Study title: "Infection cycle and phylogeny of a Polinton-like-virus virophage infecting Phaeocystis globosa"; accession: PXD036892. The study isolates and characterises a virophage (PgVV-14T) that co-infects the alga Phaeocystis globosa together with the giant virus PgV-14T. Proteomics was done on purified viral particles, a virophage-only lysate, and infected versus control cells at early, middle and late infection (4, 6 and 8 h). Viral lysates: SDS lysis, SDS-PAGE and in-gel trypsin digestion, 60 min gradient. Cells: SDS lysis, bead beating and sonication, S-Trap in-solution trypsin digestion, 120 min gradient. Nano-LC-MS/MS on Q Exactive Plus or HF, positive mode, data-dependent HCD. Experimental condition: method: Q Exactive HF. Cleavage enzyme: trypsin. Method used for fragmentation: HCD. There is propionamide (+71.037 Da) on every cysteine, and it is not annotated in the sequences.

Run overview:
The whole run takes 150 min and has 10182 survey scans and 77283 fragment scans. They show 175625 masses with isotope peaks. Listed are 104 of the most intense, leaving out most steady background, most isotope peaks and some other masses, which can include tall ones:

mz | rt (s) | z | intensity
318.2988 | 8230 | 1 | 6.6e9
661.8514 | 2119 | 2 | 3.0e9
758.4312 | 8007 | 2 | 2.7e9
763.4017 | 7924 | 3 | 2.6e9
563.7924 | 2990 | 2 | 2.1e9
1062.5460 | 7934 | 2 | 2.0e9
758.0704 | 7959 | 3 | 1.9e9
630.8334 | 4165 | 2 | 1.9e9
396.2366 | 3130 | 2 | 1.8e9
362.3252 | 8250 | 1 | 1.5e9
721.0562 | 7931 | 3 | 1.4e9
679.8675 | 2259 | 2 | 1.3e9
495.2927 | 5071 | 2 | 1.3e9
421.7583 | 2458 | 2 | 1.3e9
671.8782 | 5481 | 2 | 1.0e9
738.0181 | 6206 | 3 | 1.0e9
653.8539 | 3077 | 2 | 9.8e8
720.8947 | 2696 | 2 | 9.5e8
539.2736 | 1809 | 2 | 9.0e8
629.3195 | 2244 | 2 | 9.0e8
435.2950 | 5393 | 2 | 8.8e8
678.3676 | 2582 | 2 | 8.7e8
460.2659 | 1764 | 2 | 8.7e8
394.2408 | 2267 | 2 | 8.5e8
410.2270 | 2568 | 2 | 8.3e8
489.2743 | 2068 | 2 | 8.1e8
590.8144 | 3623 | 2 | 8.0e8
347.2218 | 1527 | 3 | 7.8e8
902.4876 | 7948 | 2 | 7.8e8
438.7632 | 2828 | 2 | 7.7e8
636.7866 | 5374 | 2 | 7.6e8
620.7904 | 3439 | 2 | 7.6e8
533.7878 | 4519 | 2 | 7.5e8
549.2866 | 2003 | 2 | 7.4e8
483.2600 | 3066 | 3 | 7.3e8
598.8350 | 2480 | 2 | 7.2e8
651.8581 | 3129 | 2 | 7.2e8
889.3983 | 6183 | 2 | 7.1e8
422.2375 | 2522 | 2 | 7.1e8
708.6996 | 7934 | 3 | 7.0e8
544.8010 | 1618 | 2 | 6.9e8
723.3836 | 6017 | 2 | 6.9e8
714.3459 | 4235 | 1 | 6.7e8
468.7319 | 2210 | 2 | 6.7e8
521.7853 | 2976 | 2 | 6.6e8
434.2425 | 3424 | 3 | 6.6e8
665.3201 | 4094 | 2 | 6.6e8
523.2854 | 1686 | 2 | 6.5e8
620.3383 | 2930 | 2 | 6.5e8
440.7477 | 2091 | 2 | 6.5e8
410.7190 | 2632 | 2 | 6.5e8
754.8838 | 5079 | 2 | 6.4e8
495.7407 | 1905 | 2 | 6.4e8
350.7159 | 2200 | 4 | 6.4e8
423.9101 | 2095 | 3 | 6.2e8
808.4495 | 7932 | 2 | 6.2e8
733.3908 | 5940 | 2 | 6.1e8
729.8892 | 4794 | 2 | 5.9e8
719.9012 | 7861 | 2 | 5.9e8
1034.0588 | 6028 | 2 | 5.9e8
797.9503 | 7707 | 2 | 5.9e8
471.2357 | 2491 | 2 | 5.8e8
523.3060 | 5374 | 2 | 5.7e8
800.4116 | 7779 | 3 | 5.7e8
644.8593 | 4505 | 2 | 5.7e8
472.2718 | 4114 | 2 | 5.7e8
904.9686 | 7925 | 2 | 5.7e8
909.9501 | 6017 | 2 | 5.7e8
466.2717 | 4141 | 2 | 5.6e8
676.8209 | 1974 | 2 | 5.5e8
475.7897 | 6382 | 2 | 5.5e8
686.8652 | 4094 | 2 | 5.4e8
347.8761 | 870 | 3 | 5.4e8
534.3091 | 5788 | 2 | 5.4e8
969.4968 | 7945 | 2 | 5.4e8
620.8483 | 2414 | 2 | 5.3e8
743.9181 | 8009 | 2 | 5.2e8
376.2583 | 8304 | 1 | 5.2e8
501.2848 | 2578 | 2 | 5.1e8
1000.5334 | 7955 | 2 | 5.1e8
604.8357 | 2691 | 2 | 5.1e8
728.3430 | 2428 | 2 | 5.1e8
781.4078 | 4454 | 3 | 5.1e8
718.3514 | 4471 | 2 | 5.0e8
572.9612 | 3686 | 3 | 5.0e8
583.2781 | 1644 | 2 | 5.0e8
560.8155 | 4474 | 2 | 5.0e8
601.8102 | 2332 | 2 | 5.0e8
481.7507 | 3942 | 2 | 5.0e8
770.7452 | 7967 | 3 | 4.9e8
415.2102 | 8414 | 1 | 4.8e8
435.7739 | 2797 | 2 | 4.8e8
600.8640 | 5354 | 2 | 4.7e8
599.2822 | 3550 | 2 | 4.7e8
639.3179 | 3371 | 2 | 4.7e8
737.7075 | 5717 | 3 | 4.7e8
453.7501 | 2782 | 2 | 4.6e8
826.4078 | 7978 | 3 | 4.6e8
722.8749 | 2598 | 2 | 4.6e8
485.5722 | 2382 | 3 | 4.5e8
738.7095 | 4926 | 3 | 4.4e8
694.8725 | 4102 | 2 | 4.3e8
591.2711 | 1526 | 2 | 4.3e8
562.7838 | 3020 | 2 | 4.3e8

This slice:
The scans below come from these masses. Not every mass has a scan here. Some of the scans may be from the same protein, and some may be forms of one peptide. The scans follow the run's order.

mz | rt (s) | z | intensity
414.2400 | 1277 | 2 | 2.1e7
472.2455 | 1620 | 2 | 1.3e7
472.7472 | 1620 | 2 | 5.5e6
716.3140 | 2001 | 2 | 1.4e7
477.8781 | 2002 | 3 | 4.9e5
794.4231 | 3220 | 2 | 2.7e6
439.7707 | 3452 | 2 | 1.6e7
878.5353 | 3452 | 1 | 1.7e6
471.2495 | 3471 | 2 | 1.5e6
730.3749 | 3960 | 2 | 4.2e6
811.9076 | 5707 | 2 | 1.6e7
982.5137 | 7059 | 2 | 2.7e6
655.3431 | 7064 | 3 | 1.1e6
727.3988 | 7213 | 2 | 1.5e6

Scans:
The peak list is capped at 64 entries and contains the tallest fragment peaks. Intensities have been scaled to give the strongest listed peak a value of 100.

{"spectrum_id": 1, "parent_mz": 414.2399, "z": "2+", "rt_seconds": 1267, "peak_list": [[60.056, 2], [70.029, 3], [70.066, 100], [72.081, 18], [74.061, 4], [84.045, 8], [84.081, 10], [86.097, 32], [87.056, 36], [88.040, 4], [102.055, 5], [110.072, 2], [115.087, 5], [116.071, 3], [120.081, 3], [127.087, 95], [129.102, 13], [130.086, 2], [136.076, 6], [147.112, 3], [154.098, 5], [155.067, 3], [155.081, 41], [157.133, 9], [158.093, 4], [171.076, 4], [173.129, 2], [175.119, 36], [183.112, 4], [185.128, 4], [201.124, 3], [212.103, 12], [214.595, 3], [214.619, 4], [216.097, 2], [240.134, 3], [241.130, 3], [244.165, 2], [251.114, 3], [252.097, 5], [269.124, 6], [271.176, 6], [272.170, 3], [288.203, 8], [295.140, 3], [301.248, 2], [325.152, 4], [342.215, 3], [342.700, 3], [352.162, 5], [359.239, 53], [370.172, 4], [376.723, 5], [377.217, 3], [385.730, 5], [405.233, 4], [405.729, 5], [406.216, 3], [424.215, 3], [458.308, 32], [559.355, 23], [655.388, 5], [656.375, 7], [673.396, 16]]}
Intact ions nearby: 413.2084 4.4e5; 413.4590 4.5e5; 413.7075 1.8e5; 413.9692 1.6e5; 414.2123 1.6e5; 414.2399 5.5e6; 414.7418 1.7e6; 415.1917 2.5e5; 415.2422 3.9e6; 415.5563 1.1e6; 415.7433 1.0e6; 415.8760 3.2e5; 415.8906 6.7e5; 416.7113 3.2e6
Annotation:
y1 +R	175.119
y2 +I	288.203
y3 +A	359.239
y4 +V	458.308
y5 +T	559.355
y6 +N	673.396
y7^2+ +P	385.730
b2 +GP	155.081
b3 +N	269.124
b4 +T	370.172
y1-NH3	158.093
y2-NH3	271.176
y3-NH3	342.215
y6-H2O	655.388
y6-NH3	656.375
y7-H2O^2+	376.723
y7-NH3^2+	377.217
b3-H2O	251.114
b3-NH3	252.097
b4-H2O	352.162
a2	127.087
a3	241.130
p-H2O^2+	405.233
p-NH3^2+	405.729
int AI-CO	157.133
int TV-CO	173.129
int TV-H2O	183.112
int AI	185.128
int TV	201.124
int PN	212.103
int NT	216.097
imm(P)	70.066
imm(V)	72.081
imm(T)	74.061
imm(L/I)	86.097
imm(N)	87.056
Peptide call: GPNTVAIR
How sure: 0.99
Source protein: Uncharacterized protein (PANT1444_LOCUS6263, A0A7S0EAW5, Phaeocystis antarctica)

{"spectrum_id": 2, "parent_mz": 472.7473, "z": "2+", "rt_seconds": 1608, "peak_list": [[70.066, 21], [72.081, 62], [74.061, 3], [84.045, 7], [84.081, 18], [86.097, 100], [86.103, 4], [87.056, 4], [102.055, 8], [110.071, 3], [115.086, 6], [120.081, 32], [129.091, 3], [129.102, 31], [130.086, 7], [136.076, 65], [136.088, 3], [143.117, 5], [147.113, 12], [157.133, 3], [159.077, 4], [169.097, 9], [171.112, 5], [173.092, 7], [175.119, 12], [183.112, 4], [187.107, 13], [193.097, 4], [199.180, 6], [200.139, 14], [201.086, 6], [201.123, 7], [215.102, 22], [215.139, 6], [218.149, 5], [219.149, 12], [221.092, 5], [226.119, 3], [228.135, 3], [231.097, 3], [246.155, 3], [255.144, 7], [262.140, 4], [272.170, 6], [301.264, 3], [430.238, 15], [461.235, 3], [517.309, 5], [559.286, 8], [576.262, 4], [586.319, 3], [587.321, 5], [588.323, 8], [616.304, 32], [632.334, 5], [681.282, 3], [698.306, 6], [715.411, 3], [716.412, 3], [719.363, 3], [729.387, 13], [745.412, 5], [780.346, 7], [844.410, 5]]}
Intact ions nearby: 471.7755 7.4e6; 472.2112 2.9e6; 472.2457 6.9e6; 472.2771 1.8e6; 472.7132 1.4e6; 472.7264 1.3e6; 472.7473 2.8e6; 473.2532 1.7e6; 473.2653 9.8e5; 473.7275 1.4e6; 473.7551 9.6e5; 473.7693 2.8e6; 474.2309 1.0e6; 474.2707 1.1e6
Annotation:
y1 +R	175.119
y2 +P	272.170
y4 +GT	430.238
y5 +E	559.286
y6 +G	616.304
y7 +L	729.387
y8 +D	844.410
b2 +VD	215.102
y2-NH3	255.144
a2	187.107
int LG-CO	143.117
int GT	159.077
int LG	171.112
imm(P)	70.066
imm(V)	72.081
imm(T)	74.061
imm(E-H2O)	84.045
imm(L/I)	86.097
imm(E)	102.055
Peptide call: VDLGEGTPR at M+1
How sure: 0.99
Source protein: tRNA-binding domain-containing protein (PANT1444_LOCUS9047, A0A7S0HMM9, Phaeocystis antarctica)

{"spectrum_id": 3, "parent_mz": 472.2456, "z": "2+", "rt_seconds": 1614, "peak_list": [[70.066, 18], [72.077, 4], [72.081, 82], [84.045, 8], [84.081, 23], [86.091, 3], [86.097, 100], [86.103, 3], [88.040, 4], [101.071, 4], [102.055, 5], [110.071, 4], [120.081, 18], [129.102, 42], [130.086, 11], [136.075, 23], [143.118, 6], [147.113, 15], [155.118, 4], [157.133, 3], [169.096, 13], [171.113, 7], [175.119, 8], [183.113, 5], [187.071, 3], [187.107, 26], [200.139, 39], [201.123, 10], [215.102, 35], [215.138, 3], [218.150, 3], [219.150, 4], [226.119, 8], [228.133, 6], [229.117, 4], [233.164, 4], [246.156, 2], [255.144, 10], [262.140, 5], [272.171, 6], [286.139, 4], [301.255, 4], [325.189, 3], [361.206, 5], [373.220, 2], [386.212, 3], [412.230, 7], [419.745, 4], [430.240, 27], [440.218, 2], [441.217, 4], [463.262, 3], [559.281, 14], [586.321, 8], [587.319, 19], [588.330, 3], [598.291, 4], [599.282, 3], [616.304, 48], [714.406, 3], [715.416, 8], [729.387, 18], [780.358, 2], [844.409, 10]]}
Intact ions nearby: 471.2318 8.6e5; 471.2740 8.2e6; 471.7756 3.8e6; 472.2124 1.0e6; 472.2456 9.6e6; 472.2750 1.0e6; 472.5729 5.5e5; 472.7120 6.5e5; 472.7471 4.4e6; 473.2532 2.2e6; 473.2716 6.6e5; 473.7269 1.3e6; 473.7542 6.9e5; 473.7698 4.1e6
Annotation:
y1 +R	175.119
y2 +P	272.171
y3 +T	373.220
y4 +G	430.240
y5 +E	559.281
y6 +G	616.304
y7 +L	729.387
y8 +D	844.409
b2 +VD	215.102
y2-NH3	255.144
y4-H2O	412.230
y6-H2O	598.291
y6-NH3	599.282
a2	187.107
int LG-CO	143.118
int LG	171.113
int GE	187.071
int DL-CO	201.123
int DL	229.117
int DLG	286.139
imm(P)	70.066
imm(V)	72.081
imm(E-H2O)	84.045
imm(L/I)	86.097
imm(D)	88.040
imm(E)	102.055
Peptide call: VDLGEGTPR
How sure: 0.99
Source protein: tRNA-binding domain-containing protein (PANT1444_LOCUS9047, A0A7S0HMM9, Phaeocystis antarctica)

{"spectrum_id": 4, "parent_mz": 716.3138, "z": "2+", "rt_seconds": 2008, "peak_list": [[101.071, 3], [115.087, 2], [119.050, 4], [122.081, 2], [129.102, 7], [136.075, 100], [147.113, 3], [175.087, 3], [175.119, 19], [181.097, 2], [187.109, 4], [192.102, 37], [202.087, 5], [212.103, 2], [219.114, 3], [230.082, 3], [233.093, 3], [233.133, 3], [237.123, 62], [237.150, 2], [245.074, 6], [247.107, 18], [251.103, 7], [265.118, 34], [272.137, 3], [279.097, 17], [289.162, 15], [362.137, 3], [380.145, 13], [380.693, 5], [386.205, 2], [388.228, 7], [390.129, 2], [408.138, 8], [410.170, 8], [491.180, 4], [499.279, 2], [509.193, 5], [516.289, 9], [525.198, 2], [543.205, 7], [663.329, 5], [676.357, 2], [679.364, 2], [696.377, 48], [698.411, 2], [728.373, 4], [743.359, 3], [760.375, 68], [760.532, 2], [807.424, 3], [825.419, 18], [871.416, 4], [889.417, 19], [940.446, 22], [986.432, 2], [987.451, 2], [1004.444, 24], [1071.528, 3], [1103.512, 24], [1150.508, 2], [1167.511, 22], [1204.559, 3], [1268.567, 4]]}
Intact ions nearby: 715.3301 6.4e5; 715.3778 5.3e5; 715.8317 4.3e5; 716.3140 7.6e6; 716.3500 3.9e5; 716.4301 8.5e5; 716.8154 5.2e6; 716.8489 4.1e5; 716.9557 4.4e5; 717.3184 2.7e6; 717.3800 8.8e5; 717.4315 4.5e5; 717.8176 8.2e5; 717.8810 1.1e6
Annotation:
y1 +R	175.119
y2 +N	289.162
y3 +V	388.228
y4 +Q	516.289
y5 +M[Oxidation]	663.329
y6 +P	760.375
y6^2+	380.693
y7 +E	889.417
y8 +D	1004.444
y9 +Y	1167.511
y10 +T	1268.567
b2 +YT	265.118
b4 +YD	543.205
y2-NH3	272.137
y6-CH4SO	696.377
y7-CH4SO	825.419
y7-H2O	871.416
y8-CH4SO	940.446
y8-H2O	986.432
y9-CH4SO	1103.512
y10-CH4SO	1204.559
b2-H2O	247.107
b3-H2O	410.170
b4-H2O	525.198
a2	237.123
int YD-CO	251.103
int YD	279.097
int TYD-H2O	362.137
int TYD	380.145
int YDE-H2O	390.129
int YDE	408.138
imm(Q)	101.071
imm(Y)	136.075
Peptide call: YTYDEPM[Oxidation]QVNR
How sure: 0.99
Source protein: Proteasome subunit alpha type (PANT1444_LOCUS8122, A0A7S0EGJ9, Phaeocystis antarctica)

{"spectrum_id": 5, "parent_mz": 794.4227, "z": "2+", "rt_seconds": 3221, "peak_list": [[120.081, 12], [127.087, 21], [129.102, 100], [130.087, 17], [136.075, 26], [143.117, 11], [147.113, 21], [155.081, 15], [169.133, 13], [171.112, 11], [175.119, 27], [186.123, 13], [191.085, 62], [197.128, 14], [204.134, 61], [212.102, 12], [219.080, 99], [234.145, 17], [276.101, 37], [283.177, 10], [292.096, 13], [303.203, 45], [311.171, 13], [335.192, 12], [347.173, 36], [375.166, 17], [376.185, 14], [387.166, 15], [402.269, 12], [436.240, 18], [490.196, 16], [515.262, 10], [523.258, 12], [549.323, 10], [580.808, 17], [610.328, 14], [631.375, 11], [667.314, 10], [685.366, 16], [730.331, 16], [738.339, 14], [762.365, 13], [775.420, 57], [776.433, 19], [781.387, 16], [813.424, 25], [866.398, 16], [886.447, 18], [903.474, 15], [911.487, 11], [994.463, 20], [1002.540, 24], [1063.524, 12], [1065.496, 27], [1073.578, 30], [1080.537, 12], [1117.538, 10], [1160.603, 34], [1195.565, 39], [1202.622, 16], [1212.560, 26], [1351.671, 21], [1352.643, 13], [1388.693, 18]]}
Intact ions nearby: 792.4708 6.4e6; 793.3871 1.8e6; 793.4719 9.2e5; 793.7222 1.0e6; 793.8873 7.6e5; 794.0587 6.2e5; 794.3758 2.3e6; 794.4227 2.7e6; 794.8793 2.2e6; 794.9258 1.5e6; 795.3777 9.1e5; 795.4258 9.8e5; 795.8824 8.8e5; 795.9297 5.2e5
Annotation: -
Peptide call: unassigned

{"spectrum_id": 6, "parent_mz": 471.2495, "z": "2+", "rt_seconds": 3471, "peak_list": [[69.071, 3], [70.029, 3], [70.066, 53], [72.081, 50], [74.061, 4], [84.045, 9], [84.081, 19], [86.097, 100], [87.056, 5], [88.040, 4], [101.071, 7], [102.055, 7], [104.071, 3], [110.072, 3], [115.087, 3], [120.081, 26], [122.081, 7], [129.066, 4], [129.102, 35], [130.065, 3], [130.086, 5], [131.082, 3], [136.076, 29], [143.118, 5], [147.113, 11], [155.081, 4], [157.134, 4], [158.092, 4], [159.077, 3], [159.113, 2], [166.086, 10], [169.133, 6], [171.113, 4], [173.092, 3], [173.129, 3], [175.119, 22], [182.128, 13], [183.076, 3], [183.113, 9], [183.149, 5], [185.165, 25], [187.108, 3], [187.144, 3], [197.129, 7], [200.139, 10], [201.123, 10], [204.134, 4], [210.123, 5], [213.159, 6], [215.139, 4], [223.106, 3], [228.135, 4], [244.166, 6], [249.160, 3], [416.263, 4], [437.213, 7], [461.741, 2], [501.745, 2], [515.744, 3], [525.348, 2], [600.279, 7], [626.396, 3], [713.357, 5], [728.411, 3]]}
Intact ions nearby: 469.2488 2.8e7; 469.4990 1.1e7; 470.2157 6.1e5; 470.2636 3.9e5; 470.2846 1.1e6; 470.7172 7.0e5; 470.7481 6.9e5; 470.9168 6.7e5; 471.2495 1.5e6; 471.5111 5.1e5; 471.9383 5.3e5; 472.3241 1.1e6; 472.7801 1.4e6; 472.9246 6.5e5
Annotation:
y1 +R	175.119
y3 +FD	437.213
y4 +Y	600.279
y5 +L	713.357
b2 +QV	228.135
y1-NH3	158.092
b2-H2O	210.123
a1	101.071
a2	200.139
p-H2O^2+	461.741
int VL-CO	185.165
int VL	213.159
imm(V)	72.081
imm(Q-NH3)	84.045
imm(L/I)	86.097
imm(D)	88.040
imm(F)	120.081
imm(Y)	136.076
Peptide call: QVLYFDR at M+1
How sure: 0.45
Source protein: Protein kinase domain-containing protein (PANT1444_LOCUS12227, A0A7S0ESK4, Phaeocystis antarctica), if the peptide is right

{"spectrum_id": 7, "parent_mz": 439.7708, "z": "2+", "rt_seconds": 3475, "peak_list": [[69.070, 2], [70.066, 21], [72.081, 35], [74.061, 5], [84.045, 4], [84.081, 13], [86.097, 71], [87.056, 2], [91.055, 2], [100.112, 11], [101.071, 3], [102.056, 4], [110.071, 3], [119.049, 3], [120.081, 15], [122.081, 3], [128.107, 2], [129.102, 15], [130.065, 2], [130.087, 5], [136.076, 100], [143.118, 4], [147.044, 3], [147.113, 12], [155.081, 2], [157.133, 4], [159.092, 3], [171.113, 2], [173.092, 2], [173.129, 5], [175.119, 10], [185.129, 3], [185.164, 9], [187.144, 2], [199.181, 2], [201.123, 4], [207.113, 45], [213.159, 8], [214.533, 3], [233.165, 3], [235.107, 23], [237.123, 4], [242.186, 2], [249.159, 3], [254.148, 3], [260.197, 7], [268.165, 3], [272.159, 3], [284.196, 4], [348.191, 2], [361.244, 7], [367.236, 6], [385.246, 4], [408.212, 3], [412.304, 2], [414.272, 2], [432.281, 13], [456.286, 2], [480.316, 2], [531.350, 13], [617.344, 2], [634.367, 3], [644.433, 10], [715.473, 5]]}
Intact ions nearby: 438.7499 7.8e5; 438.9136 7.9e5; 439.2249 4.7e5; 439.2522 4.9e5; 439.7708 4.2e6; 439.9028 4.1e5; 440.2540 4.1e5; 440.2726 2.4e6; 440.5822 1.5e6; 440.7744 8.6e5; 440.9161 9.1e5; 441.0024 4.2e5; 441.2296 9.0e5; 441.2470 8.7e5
Annotation:
y1 +K	147.113
y2 +L	260.197
y3 +T	361.244
y4 +A	432.281
y5 +V	531.350
y6 +I	644.433
y7 +A	715.473
b2 +YA	235.107
b3 +I	348.191
y1-H2O	129.102
y1-NH3	130.087
y2-H2O	242.186
y4-H2O	414.272
a2	207.113
int VA-CO	143.118
int AT-H2O	155.081
int AI-CO	157.133
int VA	171.113
int AT	173.092
int AI	185.129
int IV-CO	185.164
int IV	213.159
int VAT-H2O	254.148
int VAT	272.159
int AIV	284.196
int IVAT	385.246
imm(V)	72.081
imm(T)	74.061
imm(K-NH3)	84.081
imm(L/I)	86.097
imm(Y)	136.076
Peptide call: YAIVATLK
How sure: 0.99
Source protein: Proteasome subunit alpha type (PANT1444_LOCUS8122, A0A7S0EGJ9, Phaeocystis antarctica)

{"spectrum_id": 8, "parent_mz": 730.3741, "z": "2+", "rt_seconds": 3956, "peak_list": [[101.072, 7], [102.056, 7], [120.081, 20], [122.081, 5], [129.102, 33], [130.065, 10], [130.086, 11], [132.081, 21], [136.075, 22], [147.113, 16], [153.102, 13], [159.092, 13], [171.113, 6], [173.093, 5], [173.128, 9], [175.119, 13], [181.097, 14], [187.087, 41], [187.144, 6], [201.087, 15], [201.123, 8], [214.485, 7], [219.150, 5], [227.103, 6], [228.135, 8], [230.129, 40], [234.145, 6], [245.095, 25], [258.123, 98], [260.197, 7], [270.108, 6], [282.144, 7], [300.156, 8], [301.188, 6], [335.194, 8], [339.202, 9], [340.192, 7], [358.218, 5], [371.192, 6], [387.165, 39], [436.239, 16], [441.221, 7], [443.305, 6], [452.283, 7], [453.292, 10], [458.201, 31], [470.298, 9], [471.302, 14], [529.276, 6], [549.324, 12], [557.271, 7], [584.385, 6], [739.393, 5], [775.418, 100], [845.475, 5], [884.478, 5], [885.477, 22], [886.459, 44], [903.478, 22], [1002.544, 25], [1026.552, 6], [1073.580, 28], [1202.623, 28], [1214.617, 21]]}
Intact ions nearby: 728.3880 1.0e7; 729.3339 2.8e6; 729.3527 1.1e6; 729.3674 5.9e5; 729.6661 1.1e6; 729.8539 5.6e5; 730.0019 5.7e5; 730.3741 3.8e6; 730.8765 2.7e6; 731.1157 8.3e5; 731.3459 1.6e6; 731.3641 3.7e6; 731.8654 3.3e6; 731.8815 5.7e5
Annotation: -
Peptide call: unidentified

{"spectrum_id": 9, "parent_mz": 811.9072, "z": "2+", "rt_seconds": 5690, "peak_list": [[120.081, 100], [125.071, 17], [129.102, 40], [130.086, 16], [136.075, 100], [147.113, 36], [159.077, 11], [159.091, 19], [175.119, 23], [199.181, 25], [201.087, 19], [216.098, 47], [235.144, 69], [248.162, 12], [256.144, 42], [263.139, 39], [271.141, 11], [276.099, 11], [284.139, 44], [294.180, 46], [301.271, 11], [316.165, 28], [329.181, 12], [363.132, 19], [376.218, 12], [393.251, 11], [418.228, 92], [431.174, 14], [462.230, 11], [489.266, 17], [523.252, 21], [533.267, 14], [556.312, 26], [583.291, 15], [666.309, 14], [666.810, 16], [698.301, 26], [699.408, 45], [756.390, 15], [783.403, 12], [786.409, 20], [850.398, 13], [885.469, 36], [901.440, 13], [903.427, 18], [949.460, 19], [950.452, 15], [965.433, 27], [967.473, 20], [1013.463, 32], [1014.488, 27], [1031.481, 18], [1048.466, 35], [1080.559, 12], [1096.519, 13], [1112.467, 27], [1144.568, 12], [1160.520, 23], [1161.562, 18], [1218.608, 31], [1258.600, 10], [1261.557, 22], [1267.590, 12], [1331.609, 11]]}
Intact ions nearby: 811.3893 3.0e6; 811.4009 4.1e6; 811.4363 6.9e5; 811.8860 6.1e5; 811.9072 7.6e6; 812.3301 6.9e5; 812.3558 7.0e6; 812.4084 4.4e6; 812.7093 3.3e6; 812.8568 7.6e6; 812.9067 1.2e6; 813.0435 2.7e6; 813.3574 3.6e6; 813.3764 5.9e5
Annotation:
y1 +K	147.113
y4 +PSS	418.228
y5 +A	489.266
y7 +PL	699.408
y9 +GE	885.469
y11 +FE	1161.562
y12 +G	1218.608
b5	462.230
y1-H2O	129.102
y1-NH3	130.086
y11-NH3	1144.568
b3-H2O	316.165
imm(F)	120.081
Peptide call: VSFAGFEGEPLAPSSK
How sure: 0.90
Source protein: tRNA-binding domain-containing protein (PANT1444_LOCUS9047, A0A7S0HMM9, Phaeocystis antarctica)

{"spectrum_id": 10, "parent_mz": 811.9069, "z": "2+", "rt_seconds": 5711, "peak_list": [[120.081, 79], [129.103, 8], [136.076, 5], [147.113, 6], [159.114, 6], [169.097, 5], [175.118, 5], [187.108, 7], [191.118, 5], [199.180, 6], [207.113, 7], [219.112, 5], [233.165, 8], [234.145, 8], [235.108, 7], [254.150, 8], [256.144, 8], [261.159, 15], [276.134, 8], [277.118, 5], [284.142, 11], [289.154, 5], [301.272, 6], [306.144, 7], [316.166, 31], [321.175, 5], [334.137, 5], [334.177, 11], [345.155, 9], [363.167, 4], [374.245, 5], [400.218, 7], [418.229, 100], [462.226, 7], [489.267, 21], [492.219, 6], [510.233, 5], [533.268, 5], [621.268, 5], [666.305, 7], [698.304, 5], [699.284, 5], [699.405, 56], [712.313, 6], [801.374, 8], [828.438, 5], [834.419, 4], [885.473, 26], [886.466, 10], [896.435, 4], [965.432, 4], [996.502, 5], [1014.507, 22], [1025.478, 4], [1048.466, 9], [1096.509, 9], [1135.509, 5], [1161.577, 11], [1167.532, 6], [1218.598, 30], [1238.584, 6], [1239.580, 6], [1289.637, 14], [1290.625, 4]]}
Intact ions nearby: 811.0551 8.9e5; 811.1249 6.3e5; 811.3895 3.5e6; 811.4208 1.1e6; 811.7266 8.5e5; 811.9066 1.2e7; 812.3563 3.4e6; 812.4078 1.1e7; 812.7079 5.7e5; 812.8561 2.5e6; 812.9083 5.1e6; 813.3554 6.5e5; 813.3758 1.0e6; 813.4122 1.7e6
Same precursor as scan 9 and at about the same time. Shared peaks include that scan's y1, y4, y5, y7, y9, y11 and y12.
Annotation:
y1 +K	147.113
y2 +S	234.145
y3 +S	321.175
y4 +P	418.229
y5 +A	489.267
y7 +PL	699.405
y8 +E	828.438
y9 +G	885.473
y10 +E	1014.507
y11 +F	1161.577
y12 +G	1218.598
y13 +A	1289.637
b2 +VS	187.108
b3 +F	334.177
y1-H2O	129.103
y4-H2O	400.218
y10-H2O	996.502
b2-H2O	169.097
b3-H2O	316.166
a2	159.114
int FA-CO	191.118
int SF-CO	207.113
int FA	219.112
int SF	235.108
int FAG	276.134
int FE	277.118
int SFA	306.144
int GFE	334.137
int SFAG	363.167
imm(F)	120.081
Peptide call: VSFAGFEGEPLAPSSK
How sure: 0.99
Source protein: tRNA-binding domain-containing protein (PANT1444_LOCUS9047, A0A7S0HMM9, Phaeocystis antarctica)
Further peaks fit a co-eluting peptide: ATVLAAAELASYDEAK (2+, m/z 811.92): y6 712.313, y8 896.435, y9 1025.478, y10 1096.509, y12 1238.584

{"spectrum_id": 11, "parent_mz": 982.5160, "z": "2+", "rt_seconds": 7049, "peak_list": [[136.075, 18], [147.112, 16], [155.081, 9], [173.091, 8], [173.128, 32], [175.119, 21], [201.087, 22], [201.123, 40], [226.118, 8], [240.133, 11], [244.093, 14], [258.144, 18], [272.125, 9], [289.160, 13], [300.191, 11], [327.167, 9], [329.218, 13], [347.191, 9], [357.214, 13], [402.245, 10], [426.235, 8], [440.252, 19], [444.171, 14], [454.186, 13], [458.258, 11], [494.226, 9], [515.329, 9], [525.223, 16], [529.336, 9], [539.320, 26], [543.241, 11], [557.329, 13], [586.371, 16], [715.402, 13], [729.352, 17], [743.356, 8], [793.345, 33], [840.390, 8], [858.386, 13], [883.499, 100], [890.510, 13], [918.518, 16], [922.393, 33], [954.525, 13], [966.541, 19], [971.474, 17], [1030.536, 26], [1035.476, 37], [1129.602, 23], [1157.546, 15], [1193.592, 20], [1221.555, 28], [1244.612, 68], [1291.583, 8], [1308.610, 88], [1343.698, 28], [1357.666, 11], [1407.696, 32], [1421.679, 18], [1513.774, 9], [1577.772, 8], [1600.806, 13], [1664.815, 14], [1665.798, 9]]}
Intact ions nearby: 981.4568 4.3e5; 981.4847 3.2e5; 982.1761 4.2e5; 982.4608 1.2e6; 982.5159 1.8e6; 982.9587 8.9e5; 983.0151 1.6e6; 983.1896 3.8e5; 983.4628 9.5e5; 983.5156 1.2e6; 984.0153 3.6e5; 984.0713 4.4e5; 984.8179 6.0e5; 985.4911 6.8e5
Annotation:
y1 +R	175.119
y2 +N	289.160
y3 +I	402.245
y4 +L	515.329
y5 +A	586.371
y6 +E	715.402
y8 +PA	883.499
y10 +FM[Dioxidation]	1193.592
y11 +D	1308.610
y12 +V	1407.696
y14 +GL	1577.772
y15 +S	1664.815
b2 +TV	201.123
b3 +V	300.191
b6 +SGL	557.329
y11-NH3	1291.583
b5-H2O	426.235
b6-H2O	539.320
a2	173.128
a6	529.336
int SGL-H2O	240.133
int SGL	258.144
int AEA	272.125
int VSGL	357.214
Peptide call: TVVSGLVDFM[Dioxidation]PAEALINR
How sure: 0.90
Source protein: tRNA-binding domain-containing protein (PANT1444_LOCUS9047, A0A7S0HMM9, Phaeocystis antarctica)

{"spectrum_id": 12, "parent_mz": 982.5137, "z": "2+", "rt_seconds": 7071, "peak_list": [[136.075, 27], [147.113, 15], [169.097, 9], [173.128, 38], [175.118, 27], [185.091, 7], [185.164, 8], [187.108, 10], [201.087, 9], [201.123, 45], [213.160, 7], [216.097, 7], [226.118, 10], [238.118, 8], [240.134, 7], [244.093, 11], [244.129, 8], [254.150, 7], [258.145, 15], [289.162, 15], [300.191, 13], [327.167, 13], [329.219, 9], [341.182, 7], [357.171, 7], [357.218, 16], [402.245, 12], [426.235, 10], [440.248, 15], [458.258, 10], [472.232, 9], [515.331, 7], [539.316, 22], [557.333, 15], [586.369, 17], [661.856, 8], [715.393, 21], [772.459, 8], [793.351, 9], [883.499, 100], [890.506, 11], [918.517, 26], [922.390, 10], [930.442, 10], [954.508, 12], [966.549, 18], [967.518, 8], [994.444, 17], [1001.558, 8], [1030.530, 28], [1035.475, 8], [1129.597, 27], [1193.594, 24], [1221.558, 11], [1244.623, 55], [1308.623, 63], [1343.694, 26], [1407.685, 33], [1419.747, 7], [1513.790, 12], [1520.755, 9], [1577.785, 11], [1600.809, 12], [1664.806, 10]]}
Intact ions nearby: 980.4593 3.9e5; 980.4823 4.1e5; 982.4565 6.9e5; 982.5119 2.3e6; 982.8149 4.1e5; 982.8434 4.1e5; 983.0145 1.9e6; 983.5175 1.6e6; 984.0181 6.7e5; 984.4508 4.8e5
Same precursor as scan 11 and at about the same time. Recurring here: scan 11's y4, y5, y8, y10, y11, y12, y14 and y15.
Annotation:
y1 +R	175.118
y2 +N	289.162
y3 +I	402.245
y4 +L	515.331
y5 +A	586.369
y8 +PAE	883.499
y10 +FM[Dioxidation]	1193.594
y11 +D	1308.623
y12 +V	1407.685
y13 +L	1520.755
y14 +G	1577.785
y15 +S	1664.806
b2 +TV	201.123
b3 +V	300.191
b6 +SGL	557.333
b5-H2O	426.235
b6-H2O	539.316
a2	173.128
int PA	169.097
int LV-CO	185.164
int VS	187.108
int AE	201.087
int LV	213.160
int VSG-H2O	226.118
int SGL-H2O	240.134
int VSG	244.129
int SGL	258.145
Peptide call: TVVSGLVDFM[Dioxidation]PAEALINR
How sure: 0.90
Source protein: tRNA-binding domain-containing protein (PANT1444_LOCUS9047, A0A7S0HMM9, Phaeocystis antarctica)

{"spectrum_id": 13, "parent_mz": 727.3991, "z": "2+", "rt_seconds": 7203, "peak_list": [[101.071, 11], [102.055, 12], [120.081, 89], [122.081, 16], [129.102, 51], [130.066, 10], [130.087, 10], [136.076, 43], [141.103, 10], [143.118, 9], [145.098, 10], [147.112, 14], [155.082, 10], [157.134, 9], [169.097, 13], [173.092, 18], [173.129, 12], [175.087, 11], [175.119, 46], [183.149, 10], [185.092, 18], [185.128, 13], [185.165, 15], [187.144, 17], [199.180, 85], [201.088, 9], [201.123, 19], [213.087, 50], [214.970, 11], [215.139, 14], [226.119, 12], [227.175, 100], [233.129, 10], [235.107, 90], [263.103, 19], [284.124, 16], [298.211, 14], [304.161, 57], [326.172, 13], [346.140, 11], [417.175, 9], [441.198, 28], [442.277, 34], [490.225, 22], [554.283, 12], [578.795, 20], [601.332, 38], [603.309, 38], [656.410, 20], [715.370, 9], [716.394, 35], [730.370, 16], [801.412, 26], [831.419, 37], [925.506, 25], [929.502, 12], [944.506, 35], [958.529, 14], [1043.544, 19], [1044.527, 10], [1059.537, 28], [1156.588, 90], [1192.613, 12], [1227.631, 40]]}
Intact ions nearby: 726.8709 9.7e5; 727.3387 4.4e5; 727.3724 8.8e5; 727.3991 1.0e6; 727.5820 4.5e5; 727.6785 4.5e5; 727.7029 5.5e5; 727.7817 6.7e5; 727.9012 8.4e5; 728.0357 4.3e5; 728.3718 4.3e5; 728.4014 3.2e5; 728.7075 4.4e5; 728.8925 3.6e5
Annotation:
y1 +R	175.119
y2 +E	304.161
y4 +AD	490.225
y5 +L	603.309
y6 +I	716.394
y7 +D	831.419
y8 +L	944.506
y9 +D	1059.537
y10 +P	1156.588
y10^2+	578.795
y11 +A	1227.631
b2 +LL	227.175
b3 +A	298.211
a2	199.180
int APD	284.124
int PDL	326.172
int PDLD	441.198
int PDLDI	554.283
imm(E)	102.055
Peptide call: LLAPDLDILADER
How sure: 0.99
Source protein: Protein kinase domain-containing protein (PANT1444_LOCUS12227, A0A7S0ESK4, Phaeocystis antarctica)

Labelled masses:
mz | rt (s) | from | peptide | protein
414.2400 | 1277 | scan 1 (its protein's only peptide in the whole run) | GPNTVAIR | Uncharacterized protein (A0A7S0EAW5) (rests on one peptide)
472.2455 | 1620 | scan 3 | VDLGEGTPR | tRNA-binding domain-containing protein (A0A7S0HMM9)
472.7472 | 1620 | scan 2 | VDLGEGTPR at M+1 | tRNA-binding domain-containing protein (A0A7S0HMM9)
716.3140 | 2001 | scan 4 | YTYDEPM[Oxidation]QVNR | Proteasome subunit alpha type (A0A7S0EGJ9)
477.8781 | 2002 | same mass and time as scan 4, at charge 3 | YTYDEPM[Oxidation]QVNR | Proteasome subunit alpha type (A0A7S0EGJ9)
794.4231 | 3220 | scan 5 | unknown | -
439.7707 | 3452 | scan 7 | YAIVATLK | Proteasome subunit alpha type (A0A7S0EGJ9)
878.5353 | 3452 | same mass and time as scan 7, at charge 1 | YAIVATLK | Proteasome subunit alpha type (A0A7S0EGJ9)
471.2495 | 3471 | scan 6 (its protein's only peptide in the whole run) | QVLYFDR at M+1 (only a guess) | Protein kinase domain-containing protein (A0A7S0ESK4), if the peptide is right (rests on one peptide)
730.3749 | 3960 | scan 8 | unknown | -
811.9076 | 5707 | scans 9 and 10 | VSFAGFEGEPLAPSSK | tRNA-binding domain-containing protein (A0A7S0HMM9)
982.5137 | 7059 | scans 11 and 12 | TVVSGLVDFM[Dioxidation]PAEALINR | tRNA-binding domain-containing protein (A0A7S0HMM9)
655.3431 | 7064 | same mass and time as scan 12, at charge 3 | TVVSGLVDFM[Dioxidation]PAEALINR | tRNA-binding domain-containing protein (A0A7S0HMM9)
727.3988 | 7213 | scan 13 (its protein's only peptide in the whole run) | LLAPDLDILADER | Protein kinase domain-containing protein (A0A7S0ESK4) (rests on one peptide)

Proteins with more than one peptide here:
- Scans 2, 3, 9, 10, 11 and 12: 3 peptides of tRNA-binding domain-containing protein (PANT1444_LOCUS9047, A0A7S0HMM9, Phaeocystis antarctica). These scans cover residues 51-77 and 125-140 of its 190 residues.
- Scans 4 and 7: 2 peptides of Proteasome subunit alpha type (PANT1444_LOCUS8122, A0A7S0EGJ9, Phaeocystis antarctica). These scans cover residues 50-57 and 104-114 of its 273 residues.